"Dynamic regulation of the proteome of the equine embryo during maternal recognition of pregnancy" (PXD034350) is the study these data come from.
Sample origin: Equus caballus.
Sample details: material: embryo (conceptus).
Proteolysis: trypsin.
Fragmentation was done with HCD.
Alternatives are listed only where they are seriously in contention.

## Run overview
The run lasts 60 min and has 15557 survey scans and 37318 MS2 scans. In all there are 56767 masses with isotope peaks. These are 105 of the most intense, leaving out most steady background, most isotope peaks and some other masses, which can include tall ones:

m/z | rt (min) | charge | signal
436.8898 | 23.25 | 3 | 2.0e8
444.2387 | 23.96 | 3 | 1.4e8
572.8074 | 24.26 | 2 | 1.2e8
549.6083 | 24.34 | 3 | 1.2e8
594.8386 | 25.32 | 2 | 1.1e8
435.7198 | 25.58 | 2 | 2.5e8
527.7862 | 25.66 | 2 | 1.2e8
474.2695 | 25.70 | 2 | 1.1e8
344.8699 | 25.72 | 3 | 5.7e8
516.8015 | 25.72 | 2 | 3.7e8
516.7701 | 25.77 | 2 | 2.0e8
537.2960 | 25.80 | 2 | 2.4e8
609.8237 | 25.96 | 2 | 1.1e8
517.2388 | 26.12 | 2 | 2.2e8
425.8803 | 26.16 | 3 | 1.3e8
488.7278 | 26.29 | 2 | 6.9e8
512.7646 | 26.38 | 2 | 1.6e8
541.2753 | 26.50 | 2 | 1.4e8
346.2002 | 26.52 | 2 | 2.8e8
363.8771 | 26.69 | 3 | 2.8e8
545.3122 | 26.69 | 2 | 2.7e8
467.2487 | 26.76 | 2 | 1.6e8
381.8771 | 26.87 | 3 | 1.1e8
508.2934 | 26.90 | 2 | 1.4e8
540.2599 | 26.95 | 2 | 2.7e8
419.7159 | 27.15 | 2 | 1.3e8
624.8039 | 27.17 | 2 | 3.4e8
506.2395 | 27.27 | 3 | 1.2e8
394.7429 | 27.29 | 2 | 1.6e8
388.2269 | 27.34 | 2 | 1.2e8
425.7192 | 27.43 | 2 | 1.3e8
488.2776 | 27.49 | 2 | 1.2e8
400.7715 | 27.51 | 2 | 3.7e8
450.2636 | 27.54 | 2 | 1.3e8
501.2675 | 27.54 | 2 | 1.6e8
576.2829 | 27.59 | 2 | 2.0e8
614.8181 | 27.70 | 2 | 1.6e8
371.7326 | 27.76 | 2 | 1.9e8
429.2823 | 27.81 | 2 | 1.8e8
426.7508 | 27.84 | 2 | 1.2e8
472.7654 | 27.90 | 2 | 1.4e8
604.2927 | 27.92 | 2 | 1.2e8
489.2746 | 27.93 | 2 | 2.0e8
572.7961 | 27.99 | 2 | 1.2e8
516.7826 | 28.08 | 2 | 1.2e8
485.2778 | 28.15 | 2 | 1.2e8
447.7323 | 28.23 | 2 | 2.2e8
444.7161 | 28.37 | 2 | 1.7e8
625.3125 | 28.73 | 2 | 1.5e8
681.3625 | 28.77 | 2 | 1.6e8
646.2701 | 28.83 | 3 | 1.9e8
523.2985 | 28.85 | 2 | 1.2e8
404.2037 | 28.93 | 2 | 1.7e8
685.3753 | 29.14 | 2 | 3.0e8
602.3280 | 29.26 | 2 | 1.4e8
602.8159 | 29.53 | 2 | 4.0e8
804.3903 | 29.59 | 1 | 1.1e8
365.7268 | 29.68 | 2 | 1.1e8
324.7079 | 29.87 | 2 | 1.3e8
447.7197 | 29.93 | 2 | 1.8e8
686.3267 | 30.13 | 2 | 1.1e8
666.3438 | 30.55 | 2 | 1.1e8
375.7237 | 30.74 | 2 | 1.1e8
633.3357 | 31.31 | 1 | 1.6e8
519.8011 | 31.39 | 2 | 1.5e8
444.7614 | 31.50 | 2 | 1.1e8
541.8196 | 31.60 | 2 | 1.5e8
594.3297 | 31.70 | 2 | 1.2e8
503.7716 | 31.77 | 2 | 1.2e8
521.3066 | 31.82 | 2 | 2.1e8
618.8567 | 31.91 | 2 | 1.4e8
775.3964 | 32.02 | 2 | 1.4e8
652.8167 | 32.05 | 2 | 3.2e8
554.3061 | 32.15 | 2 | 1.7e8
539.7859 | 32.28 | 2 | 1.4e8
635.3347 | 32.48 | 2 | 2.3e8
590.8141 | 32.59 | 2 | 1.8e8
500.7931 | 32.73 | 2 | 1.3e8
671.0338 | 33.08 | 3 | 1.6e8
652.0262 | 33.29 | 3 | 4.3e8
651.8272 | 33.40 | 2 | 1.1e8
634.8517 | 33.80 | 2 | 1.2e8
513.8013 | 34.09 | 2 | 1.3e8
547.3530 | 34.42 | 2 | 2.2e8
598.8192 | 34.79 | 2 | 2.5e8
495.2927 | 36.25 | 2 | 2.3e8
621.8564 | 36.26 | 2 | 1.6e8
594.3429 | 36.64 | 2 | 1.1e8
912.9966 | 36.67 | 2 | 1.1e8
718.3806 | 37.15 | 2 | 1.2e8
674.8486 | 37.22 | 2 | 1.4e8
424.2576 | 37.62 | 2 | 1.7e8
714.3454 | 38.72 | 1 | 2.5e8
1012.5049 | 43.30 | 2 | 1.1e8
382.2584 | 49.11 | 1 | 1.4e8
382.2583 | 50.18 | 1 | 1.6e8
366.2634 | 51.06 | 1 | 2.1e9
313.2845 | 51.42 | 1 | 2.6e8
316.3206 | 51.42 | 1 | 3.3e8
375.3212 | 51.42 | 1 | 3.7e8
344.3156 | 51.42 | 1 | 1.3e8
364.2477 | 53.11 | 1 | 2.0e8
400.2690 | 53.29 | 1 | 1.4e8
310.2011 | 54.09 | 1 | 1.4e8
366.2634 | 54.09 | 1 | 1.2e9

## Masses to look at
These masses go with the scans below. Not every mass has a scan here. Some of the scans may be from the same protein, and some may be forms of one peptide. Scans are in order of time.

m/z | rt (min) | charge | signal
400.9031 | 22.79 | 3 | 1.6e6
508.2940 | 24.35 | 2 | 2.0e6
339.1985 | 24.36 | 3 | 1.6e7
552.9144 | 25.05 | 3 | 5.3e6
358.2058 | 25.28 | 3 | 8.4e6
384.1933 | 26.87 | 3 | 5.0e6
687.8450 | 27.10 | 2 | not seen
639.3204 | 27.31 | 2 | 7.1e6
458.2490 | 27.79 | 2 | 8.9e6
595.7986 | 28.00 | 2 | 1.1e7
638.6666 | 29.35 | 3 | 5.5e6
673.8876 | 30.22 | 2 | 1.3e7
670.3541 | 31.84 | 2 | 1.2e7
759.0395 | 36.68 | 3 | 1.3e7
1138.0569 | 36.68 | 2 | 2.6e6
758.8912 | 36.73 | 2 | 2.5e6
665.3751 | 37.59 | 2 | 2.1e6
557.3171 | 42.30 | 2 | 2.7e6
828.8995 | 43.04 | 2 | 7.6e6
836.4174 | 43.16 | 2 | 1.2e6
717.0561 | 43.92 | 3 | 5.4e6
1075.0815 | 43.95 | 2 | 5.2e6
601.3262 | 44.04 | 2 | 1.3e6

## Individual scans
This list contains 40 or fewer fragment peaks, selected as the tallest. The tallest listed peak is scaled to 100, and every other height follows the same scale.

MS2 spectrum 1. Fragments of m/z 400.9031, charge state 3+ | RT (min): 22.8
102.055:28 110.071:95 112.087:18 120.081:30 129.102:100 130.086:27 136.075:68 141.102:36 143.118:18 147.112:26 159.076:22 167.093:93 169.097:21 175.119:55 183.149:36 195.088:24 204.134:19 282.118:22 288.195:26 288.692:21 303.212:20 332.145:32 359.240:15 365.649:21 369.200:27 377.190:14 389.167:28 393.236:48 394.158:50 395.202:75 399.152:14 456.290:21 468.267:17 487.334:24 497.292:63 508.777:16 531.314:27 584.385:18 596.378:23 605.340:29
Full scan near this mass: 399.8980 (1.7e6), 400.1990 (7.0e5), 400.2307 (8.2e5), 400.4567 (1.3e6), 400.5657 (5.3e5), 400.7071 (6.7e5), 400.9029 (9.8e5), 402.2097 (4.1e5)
Top candidate: H[+57.0215]SLPLVGHRK (prob. 65%); [+57.0215]-HSLPLVGHRK (prob. 20%)
Assignments, assuming the first: immonium H at 110.071, immonium R-NH3 at 112.087, y1-H2O at 129.102, y1-NH3 at 130.086, y1 at 147.112, a1 at 167.093, b2 at 282.118, y2 at 303.212, b3-H2O at 377.190, b3 at 395.202, y4 at 497.292, b5 at 605.340

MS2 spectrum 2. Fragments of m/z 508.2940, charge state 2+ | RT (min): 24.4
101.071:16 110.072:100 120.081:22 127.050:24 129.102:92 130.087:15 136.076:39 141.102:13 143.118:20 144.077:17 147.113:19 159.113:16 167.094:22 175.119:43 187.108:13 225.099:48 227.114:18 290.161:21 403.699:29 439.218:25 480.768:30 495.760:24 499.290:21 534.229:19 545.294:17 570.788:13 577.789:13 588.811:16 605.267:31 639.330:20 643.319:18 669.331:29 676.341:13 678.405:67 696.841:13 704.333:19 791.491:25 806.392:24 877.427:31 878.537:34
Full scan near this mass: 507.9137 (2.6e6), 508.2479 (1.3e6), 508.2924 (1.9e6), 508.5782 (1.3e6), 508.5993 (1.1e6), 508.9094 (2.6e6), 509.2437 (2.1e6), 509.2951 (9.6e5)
Top candidate: HSLPLVGHR (prob. 98%)
Assignments: immonium H at 110.072, y1 at 175.119, b2 at 225.099, prec-H2O++ at 499.290, y6 at 678.405, y7 at 791.491

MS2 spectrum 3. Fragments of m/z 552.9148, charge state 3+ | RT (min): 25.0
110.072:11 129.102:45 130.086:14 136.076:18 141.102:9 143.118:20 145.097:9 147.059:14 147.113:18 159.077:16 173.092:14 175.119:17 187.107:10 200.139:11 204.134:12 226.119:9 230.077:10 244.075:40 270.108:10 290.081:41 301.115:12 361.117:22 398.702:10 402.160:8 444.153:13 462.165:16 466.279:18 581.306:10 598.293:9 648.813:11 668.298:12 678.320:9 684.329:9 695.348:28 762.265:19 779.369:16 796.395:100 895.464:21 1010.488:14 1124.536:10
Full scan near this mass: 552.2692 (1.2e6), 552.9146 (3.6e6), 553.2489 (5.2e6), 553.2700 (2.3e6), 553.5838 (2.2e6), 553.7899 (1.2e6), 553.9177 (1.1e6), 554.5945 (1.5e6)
Top candidate: [+43.0058]-MDATANDVTNDRYK (prob. 90%)
Assignments: y1-H2O at 129.102, y1-NH3 at 130.086, immonium Y at 136.076, internal-AT-CO at 145.097, a1 at 147.059, y1 at 147.113, internal-AT at 173.092, internal-ND at 230.077, b2 at 290.081, internal-AND at 301.115, b3 at 361.117, y6++ at 398.702, internal-TAND at 402.160, b4-H2O at 444.153, b4 at 462.165, y3 at 466.279, y4 at 581.306, y10++ at 598.293, y11++ at 648.813, y5-NH3 at 678.320, y12++ at 684.329, y5 at 695.348, b7 at 762.265, y6-NH3 at 779.369, y6 at 796.395, y7 at 895.464, y8 at 1010.488, y9 at 1124.536

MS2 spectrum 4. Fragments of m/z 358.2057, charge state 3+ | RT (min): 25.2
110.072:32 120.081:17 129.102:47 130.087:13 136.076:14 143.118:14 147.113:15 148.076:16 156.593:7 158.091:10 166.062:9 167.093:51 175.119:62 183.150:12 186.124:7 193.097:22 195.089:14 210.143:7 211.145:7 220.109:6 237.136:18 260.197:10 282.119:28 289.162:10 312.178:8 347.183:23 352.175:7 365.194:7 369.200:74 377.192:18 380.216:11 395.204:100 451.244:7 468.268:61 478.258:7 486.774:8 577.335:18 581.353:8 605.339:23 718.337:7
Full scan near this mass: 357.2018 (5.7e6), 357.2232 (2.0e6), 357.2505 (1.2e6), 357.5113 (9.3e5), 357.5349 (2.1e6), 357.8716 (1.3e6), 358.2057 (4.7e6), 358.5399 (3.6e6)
Top candidate: H[+57.0215]SLPLVGHR (prob. 65%); [+57.0215]-HSLPLVGHR (prob. 25%)
Assignments, assuming the first: immonium H at 110.072, y2++ at 156.593, y1-NH3 at 158.091, a1 at 167.093, y1 at 175.119, internal-LP-CO at 183.150, internal-GH at 195.089, internal-LP at 211.145, b2 at 282.119, y2 at 312.178, y3-NH3 at 352.175, y3 at 369.200, b3-H2O at 377.192, b3 at 395.204, y4-NH3 at 451.244, y4 at 468.268, y5 at 581.353, b5 at 605.339

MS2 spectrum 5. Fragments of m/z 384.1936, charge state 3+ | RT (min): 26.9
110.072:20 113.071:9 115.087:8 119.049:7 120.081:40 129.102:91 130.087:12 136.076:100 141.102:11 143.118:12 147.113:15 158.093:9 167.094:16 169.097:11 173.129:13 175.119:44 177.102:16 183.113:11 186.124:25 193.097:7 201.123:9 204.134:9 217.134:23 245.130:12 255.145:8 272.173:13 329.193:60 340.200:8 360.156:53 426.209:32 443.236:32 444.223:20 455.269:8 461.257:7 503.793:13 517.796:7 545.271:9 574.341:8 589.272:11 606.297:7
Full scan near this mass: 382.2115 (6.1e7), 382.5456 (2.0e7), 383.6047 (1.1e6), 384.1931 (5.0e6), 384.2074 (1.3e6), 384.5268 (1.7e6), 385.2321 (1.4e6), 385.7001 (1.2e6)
Top candidate: GKPFDYNGPR (prob. 99%)
Assignments: immonium F at 120.081, immonium Y at 136.076, y1-NH3 at 158.093, b2-NH3 at 169.097, y1 at 175.119, b2 at 186.124, internal-PF-CO at 217.134, internal-PF at 245.130, y2-NH3 at 255.145, y2 at 272.173, y3 at 329.193, internal-PFD at 360.156, y4-NH3 at 426.209, y4 at 443.236, b5 at 545.271, y5-NH3 at 589.272, y5 at 606.297

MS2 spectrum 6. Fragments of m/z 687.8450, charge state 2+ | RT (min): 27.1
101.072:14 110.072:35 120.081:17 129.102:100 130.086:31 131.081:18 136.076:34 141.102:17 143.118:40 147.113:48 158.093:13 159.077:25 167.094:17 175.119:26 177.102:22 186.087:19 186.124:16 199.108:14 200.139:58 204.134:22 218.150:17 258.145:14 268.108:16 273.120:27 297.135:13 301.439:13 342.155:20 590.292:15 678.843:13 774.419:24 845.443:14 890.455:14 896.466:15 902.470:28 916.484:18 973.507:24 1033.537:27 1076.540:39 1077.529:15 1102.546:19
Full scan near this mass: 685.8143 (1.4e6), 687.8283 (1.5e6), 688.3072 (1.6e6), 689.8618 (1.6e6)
Top candidate: FH[+57.0215]HTFSTEIAK (prob. 30%); [+57.0215]-FHHTFSTEIAK (prob. 10%)
Assignments, assuming the first: immonium H at 110.072, immonium F at 120.081, y1-H2O at 129.102, y1-NH3 at 130.086, y1 at 147.113, y2-H2O at 200.139, y2 at 218.150, b2 at 342.155, prec-H2O++ at 678.843, y8 at 896.466, y9 at 1033.537

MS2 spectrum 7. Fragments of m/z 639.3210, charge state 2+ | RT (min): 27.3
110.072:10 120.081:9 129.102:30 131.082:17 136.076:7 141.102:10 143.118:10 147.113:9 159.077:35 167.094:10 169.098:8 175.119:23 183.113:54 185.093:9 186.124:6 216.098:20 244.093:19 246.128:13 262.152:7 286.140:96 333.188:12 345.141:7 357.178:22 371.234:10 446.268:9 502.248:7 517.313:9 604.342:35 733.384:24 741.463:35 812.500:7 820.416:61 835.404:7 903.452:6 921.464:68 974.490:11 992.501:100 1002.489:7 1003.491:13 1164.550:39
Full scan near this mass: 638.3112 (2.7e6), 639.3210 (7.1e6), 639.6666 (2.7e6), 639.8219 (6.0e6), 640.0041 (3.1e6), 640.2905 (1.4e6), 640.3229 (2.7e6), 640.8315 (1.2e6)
Top candidate: ID[+57.0215]ATSESALASR (prob. 85%); [+57.0215]-IDATSESALASR (prob. 5%)
Assignments, assuming the first: internal-SA-CO at 131.082, internal-SA at 159.077, y1 at 175.119, internal-D[+57.0215]A-CO at 216.098, internal-D[+57.0215]A at 244.093, y2 at 262.152, b2 at 286.140, y3 at 333.188, internal-D[+57.0215]AT at 345.141, b3 at 357.178, y4 at 446.268, y5 at 517.313, y6 at 604.342, y7 at 733.384, y8 at 820.416, y9-H2O at 903.452, y9 at 921.464, y10-H2O at 974.490, y10 at 992.501, y11 at 1164.550

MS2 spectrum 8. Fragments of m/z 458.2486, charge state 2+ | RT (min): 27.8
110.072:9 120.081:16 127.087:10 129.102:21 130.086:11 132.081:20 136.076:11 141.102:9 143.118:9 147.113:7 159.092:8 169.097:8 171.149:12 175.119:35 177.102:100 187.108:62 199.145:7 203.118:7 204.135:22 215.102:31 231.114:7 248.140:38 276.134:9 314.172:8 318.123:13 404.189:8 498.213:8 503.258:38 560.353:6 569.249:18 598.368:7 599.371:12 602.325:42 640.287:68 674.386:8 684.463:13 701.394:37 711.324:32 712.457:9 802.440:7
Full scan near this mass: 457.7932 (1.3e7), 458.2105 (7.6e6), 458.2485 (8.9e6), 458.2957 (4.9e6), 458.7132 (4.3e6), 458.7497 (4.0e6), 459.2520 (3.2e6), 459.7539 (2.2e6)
Top candidate: DVVVVNDR (prob. 85%)
Assignments: y1 at 175.119, a2 at 187.108, b2 at 215.102, b3 at 314.172, y3 at 404.189, y4 at 503.258, y5 at 602.325, y6 at 701.394

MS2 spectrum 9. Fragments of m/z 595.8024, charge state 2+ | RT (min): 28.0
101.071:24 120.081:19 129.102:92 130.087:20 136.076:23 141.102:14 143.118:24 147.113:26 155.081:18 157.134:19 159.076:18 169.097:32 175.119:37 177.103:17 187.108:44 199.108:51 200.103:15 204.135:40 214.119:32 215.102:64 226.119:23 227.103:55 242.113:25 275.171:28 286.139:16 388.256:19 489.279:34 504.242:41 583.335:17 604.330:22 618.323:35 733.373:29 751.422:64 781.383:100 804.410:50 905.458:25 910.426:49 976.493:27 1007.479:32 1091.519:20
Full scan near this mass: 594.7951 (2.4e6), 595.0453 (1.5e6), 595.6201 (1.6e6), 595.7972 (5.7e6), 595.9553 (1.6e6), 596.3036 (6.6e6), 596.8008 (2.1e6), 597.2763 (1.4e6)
Top candidate: not identified

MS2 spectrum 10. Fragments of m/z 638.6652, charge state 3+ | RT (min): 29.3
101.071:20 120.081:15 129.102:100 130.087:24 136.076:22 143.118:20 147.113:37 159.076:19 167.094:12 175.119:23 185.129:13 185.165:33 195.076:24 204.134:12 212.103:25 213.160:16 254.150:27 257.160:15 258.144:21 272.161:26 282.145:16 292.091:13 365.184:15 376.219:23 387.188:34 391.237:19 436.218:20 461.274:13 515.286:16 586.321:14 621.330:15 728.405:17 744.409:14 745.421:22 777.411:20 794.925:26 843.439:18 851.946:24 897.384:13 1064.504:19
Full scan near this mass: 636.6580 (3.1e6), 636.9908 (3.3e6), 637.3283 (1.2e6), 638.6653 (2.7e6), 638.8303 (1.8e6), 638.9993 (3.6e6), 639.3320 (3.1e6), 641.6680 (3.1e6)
Top candidate: NPNTNFREPVQQLTQK (prob. 90%)
Assignments: immonium Q at 101.071, immonium F at 120.081, y1-H2O at 129.102, y1-NH3 at 130.087, y1 at 147.113, b2-NH3 at 195.076, b2 at 212.103, y2-H2O at 257.160, y2-NH3 at 258.144, y3 at 376.219, y12++ at 744.409, y6 at 745.421, y13++ at 794.925, y14-NH3++ at 843.439, y14++ at 851.946

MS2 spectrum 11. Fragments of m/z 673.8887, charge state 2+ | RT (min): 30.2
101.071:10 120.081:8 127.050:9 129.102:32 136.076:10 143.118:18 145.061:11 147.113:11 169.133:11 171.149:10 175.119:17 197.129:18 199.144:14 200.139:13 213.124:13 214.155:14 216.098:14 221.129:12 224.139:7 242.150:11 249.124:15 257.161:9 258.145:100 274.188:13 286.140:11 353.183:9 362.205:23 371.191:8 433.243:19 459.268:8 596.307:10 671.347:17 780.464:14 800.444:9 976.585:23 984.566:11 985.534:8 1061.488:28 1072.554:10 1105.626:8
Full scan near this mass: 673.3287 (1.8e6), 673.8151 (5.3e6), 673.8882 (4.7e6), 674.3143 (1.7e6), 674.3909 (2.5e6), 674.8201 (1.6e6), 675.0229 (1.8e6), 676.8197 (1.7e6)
Top candidate: QLEPVYTALGKK (prob. 90%)
Assignments: a1 at 101.071, y1-H2O at 129.102, immonium Y at 136.076, y1 at 147.113, a2 at 214.155, b2-H2O at 224.139, b2 at 242.150, b3-H2O at 353.183, b3 at 371.191, y7 at 780.464, y9 at 976.585, y10 at 1105.626

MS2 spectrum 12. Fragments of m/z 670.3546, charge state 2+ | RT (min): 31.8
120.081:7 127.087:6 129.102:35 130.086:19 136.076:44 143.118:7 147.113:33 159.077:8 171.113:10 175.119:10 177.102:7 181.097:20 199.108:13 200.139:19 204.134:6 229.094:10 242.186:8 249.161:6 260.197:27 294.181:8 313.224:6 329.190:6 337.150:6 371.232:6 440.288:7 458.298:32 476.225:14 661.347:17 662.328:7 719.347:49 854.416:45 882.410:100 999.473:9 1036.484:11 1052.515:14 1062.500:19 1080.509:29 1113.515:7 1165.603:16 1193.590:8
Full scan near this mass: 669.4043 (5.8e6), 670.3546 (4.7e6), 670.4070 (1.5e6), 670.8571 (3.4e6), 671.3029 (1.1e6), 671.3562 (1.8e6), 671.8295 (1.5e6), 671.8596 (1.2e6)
Top candidate: RFD[+57.0215]VSGYPTLK (prob. 40%); [+57.0215]-RFDVSGYPTLK (prob. 30%)
Assignments, assuming the first: immonium F at 120.081, y1-H2O at 129.102, y1-NH3 at 130.086, immonium Y at 136.076, y1 at 147.113, internal-PT-CO at 171.113, internal-PT-H2O at 181.097, internal-PT at 199.108, y2-H2O at 242.186, y2 at 260.197, y4-H2O at 440.288, y4 at 458.298, b3 at 476.225, prec-H2O++ at 661.347, b5 at 662.328, b6 at 719.347, a7 at 854.416, b7 at 882.410, a9 at 1052.515, b9-H2O at 1062.500, b9 at 1080.509, a10 at 1165.603, b10 at 1193.590

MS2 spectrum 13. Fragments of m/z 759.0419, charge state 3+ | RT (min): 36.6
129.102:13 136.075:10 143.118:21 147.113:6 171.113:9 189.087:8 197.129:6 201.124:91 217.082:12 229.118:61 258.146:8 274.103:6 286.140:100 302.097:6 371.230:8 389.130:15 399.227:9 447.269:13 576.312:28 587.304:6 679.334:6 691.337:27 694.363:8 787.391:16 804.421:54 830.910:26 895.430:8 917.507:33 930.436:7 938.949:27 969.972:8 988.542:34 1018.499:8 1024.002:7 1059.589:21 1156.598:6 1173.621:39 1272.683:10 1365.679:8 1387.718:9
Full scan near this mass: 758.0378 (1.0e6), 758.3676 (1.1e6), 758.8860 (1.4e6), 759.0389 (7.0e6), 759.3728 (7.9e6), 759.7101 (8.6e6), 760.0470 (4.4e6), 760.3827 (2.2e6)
Top candidate: DLGLSESGEDVNAAILDESGRK (prob. 99%)
Assignments: y1-H2O at 129.102, internal-LG-CO at 143.118, y1 at 147.113, internal-LG at 171.113, internal-SE-CO at 189.087, a2 at 201.124, internal-SE at 217.082, b2 at 229.118, a3 at 258.146, internal-ESG at 274.103, b3 at 286.140, internal-GED at 302.097, a4 at 371.230, internal-SGED at 389.130, b4 at 399.227, y4 at 447.269, y5 at 576.312, y6 at 691.337, y13++ at 694.363, y15++ at 787.391, y7 at 804.421, y16++ at 830.910, y17++ at 895.430, y8 at 917.507, y18-NH3++ at 930.436, y18++ at 938.949, y9 at 988.542, y20++ at 1024.002, y10 at 1059.589, y11-NH3 at 1156.598, y11 at 1173.621, y12 at 1272.683, y13 at 1387.718

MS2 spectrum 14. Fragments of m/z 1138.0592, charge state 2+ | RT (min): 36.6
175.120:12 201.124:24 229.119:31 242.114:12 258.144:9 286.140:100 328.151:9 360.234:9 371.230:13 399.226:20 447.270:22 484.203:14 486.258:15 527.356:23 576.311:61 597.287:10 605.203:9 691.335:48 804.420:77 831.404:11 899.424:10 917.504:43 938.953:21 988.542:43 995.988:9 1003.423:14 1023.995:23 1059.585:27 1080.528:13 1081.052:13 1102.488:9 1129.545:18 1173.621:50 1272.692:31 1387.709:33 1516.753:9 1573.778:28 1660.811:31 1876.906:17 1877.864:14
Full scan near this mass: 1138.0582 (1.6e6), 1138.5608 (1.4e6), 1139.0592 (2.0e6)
The same neutral mass as scan 13, in a different charge state and at about the same time. Recurring here: that scan's y8, y9, y10, y11, y12, y13, y18++ and y20++.
Top candidate: DLGLSESGEDVNAAILDESGRK (prob. 99%)
Assignments: a2 at 201.124, b2 at 229.119, a3 at 258.144, b3 at 286.140, y3 at 360.234, a4 at 371.230, b4 at 399.226, y4 at 447.270, b5 at 486.258, y5 at 576.311, b6-H2O at 597.287, y6 at 691.335, y7 at 804.420, y8 at 917.504, y18++ at 938.953, y9 at 988.542, b10 at 1003.423, y20++ at 1023.995, y10 at 1059.585, y21++ at 1080.528, b11 at 1102.488, prec-NH3++ at 1129.545, y11 at 1173.621, y12 at 1272.692, y13 at 1387.709, y14 at 1516.753, y15 at 1573.778, y16 at 1660.811, y18 at 1876.906

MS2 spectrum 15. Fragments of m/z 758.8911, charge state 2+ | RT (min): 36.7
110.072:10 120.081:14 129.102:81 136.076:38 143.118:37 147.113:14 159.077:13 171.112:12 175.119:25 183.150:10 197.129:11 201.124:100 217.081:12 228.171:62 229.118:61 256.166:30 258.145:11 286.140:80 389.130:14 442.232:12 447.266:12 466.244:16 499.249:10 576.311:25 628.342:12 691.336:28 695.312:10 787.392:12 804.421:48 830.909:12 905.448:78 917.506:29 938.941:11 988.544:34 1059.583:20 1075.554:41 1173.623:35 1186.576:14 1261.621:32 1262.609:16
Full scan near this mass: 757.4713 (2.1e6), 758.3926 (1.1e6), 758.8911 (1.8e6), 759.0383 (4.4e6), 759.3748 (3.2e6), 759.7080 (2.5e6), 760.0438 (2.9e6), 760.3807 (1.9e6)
Against scan 14, the neutral mass is about 758.34 Da lighter. The peaks in common include that scan's y4, y5, y6, y7, y8, y9, y10 and y11.
Top candidate: EDVNAAILDESGRK (prob. 90%)
Assignments: y1-H2O at 129.102, y1 at 147.113, a2 at 217.081, internal-AAI at 256.166, internal-DESG at 389.130, y4 at 447.266, y5 at 576.311, y12-NH3++ at 628.342, y6 at 691.336, y7-NH3 at 787.392, y7 at 804.421, y8 at 917.506, y9 at 988.544, y10 at 1059.583, y11 at 1173.623

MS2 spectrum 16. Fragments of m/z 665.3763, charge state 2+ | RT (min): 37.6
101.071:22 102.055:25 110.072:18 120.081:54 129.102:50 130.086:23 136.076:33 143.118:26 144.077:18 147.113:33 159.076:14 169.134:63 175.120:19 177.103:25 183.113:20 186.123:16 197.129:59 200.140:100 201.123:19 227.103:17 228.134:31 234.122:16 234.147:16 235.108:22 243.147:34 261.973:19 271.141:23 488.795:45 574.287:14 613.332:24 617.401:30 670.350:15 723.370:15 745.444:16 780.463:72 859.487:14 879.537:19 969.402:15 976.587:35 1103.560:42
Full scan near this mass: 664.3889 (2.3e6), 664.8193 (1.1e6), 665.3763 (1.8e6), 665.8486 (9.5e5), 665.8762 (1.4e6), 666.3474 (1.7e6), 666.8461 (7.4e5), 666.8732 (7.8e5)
Relative to scan 11, the neutral mass is about 17.02 Da lighter. Recurring here: scan 11's y1, y7 and y9.
Top candidate: [-17.0265]-QLEPVYTALGKK (prob. 90%)
Assignments: immonium Q at 101.071, immonium E at 102.055, y1-H2O at 129.102, y1-NH3 at 130.086, immonium Y at 136.076, y1 at 147.113, a2 at 197.129, y9++ at 488.795, y6 at 617.401, y7 at 780.463, y8 at 879.537, y9 at 976.587

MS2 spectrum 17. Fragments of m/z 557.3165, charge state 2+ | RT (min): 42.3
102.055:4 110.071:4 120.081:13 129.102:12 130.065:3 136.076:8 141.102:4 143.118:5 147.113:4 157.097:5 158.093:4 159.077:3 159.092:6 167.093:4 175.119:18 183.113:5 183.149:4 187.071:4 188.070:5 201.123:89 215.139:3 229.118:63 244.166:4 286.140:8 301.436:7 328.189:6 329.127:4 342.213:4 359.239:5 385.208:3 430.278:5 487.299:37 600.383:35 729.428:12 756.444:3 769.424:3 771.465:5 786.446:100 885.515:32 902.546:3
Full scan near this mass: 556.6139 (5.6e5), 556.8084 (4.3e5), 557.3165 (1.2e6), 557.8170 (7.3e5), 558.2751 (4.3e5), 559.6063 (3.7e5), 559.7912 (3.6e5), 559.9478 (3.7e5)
Top candidate: DLVGELGAAIR (prob. 99%)
Assignments: immonium E at 102.055, internal-VG-CO at 129.102, internal-VG at 157.097, y1-NH3 at 158.093, internal-GE-CO at 159.077, y1 at 175.119, internal-GE at 187.071, a2 at 201.123, b2 at 229.118, internal-VGE at 286.140, b3 at 328.189, y3-NH3 at 342.213, y3 at 359.239, b4 at 385.208, y4 at 430.278, y5 at 487.299, y6 at 600.383, y7 at 729.428, y8-NH3 at 769.424, y8 at 786.446, y9 at 885.515

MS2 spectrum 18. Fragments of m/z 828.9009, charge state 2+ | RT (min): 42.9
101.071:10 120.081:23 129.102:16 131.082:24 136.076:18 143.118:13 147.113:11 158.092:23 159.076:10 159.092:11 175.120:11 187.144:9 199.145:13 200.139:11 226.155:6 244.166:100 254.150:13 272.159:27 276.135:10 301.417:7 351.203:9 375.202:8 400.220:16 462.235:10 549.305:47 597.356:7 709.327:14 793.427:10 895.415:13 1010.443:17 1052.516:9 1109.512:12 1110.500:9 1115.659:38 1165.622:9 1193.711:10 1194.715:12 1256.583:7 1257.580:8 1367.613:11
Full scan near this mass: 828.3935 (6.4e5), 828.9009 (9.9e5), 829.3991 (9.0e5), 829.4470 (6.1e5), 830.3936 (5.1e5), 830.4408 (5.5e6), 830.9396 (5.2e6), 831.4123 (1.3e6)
Top candidate: TGEGFLC[+57.0215]VFAINNSK (prob. 90%)
Assignments: immonium F at 120.081, y1-H2O at 129.102, a2 at 131.082, y1 at 147.113, b2 at 159.076, y4 at 462.235, y7 at 793.427, y9 at 1052.516, y10 at 1165.622

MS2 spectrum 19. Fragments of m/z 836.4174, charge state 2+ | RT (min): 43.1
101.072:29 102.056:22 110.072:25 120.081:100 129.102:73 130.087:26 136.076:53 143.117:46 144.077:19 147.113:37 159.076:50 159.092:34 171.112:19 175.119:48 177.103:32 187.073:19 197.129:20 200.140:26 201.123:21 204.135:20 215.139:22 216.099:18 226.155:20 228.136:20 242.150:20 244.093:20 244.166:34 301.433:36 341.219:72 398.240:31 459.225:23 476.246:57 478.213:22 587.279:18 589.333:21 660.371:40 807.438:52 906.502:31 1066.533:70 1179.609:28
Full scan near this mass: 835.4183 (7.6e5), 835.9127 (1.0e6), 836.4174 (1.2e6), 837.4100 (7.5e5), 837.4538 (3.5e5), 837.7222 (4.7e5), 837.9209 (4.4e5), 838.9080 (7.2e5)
Top candidate: TGEGFLC[+57.0215]VFAINNTK isolated at M+1 (prob. 80%); TGQ[+0.9840]GFLC[+57.0215]VFAINNTK isolated at M+1 (prob. 10%)
Assignments, assuming the first: immonium E at 102.056, immonium F at 120.081, y1-H2O at 129.102, y1-NH3 at 130.087, y1 at 147.113, b2 at 159.076, internal-GE at 187.073, internal-IN-CO at 200.140, internal-NT at 216.099, internal-IN at 228.136, internal-GEG at 244.093, y4-NH3 at 459.225, y4 at 476.246, internal-GFLC[+57.0215] at 478.213, b6-H2O at 587.279, y5 at 589.333, y6 at 660.371, y7 at 807.438, y8 at 906.502, y9 at 1066.533, y10 at 1179.609

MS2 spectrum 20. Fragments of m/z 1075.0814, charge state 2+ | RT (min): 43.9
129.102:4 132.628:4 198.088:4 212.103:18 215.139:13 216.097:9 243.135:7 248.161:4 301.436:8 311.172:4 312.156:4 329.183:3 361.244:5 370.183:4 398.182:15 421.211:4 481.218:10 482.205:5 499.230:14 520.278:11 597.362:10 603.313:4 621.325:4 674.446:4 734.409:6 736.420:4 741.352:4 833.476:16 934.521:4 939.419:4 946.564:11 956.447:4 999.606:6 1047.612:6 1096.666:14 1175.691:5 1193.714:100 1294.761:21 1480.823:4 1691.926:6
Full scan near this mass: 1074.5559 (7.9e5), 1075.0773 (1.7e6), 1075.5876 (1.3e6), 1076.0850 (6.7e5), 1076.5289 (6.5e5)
Top candidate: EISQPNWTPPPEVTLVLTK (prob. 99%)
Assignments: y1-H2O at 129.102, internal-SQ-H2O at 198.088, internal-PN at 212.103, a2 at 215.139, internal-SQ at 216.097, b2 at 243.135, y2 at 248.161, internal-ISQ-H2O at 311.172, b3-H2O at 312.156, internal-ISQ at 329.183, y3 at 361.244, internal-PNW at 398.182, internal-PPPE at 421.211, internal-PNWT at 499.230, internal-PPPEV at 520.278, y11++ at 597.362, internal-PPPEVT at 621.325, y6 at 674.446, b8-NH3 at 939.419, b8 at 956.447, y9 at 999.606, y10 at 1096.666, y11-H2O at 1175.691, y11 at 1193.714, y12 at 1294.761, y13 at 1480.823, y15 at 1691.926

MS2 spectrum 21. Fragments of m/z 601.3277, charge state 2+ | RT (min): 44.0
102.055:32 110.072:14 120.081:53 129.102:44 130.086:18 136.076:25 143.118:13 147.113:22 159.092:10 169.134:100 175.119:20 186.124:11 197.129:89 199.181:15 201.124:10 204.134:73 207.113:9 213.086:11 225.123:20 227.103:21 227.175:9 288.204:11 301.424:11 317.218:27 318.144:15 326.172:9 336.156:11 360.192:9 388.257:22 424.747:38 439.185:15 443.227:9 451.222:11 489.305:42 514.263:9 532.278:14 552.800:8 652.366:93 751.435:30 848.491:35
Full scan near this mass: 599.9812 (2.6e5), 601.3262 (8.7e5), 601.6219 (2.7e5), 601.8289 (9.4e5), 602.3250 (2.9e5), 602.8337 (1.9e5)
Against scan 16, the neutral mass is about 128.10 Da lighter. The peaks in common include scan 16's y1. Shifted by that mass, divided by the ion's charge: scan 16's y6 to 489.305 (y5 here), y7 to 652.366 (y6 here), y8 to 751.435 (y7 here), y9 to 848.491 (y8 here), y9++ to 424.747 (y8++ here).
Top candidate: [-17.0265]-QLEPVYTALGK (prob. 99%)
Assignments: immonium E at 102.055, y1-H2O at 129.102, y1-NH3 at 130.086, immonium Y at 136.076, y1 at 147.113, y2-H2O at 186.124, a2 at 197.129, y2 at 204.134, b2-H2O at 207.113, b2 at 225.123, internal-EP at 227.103, y3 at 317.218, a3 at 326.172, b3-H2O at 336.156, internal-PVY at 360.192, y4 at 388.257, y8++ at 424.747, b4 at 451.222, y5 at 489.305, b5-H2O at 532.278, y6 at 652.366, y7 at 751.435, y8 at 848.491

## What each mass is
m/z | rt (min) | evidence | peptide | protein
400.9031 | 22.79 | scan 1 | H[+57.0215]SLPLVGHRK (site uncertain) | PDIA4
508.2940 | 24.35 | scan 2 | HSLPLVGHR | PDIA4
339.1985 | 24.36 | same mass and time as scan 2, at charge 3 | HSLPLVGHR | PDIA4
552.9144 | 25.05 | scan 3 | [+43.0058]-MDATANDVTNDRYK | PDIA4
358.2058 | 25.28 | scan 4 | H[+57.0215]SLPLVGHR (site uncertain) | PDIA4
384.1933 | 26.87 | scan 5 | GKPFDYNGPR | PDIA4
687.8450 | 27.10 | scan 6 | FH[+57.0215]HTFSTEIAK (only a guess) | PDIA4, if the peptide is right
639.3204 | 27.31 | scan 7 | ID[+57.0215]ATSESALASR (site uncertain) | PDIA4
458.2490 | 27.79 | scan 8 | DVVVVNDR | FUCA1
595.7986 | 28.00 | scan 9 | not assigned | -
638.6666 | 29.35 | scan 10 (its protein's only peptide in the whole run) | NPNTNFREPVQQLTQK | SRM (rests on one peptide)
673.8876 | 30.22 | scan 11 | QLEPVYTALGKK | PDIA4
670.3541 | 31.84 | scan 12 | RFD[+57.0215]VSGYPTLK (only a guess) | PDIA4, if the peptide is right
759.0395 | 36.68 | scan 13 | DLGLSESGEDVNAAILDESGRK | PDIA4
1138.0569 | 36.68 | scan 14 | DLGLSESGEDVNAAILDESGRK | PDIA4
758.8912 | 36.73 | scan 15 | EDVNAAILDESGRK | PDIA4
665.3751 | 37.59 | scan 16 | [-17.0265]-QLEPVYTALGKK | PDIA4
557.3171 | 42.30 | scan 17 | DLVGELGAAIR | FUCA1
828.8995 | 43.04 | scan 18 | TGEGFLC[+57.0215]VFAINNSK | NRAS
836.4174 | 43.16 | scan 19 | TGEGFLC[+57.0215]VFAINNTK isolated at M+1 (uncertain) | -
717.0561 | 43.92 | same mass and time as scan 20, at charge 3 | EISQPNWTPPPEVTLVLTK | PDIA4
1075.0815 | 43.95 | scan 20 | EISQPNWTPPPEVTLVLTK | PDIA4
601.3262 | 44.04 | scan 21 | [-17.0265]-QLEPVYTALGK | PDIA4

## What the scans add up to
- Scans 1, 2, 3, 4, 5, 7, 11, 13, 14, 15, 16, 20 and 21: 10 peptides of Protein disulfide-isomerase (PDIA4, F6WGL8). These scans cover residues 723-734, 769-787, 864-873, 995-1004, 1067-1088, 1163-1174 and 1186-1199 of its 1248 residues. Scans 6 and 12 may belong here too.
- Scans 8 and 17: 2 peptides of Alpha-L-fucosidase (FUCA1, F6SS69). These scans cover residues 173-183 and 267-274 of its 476 residues.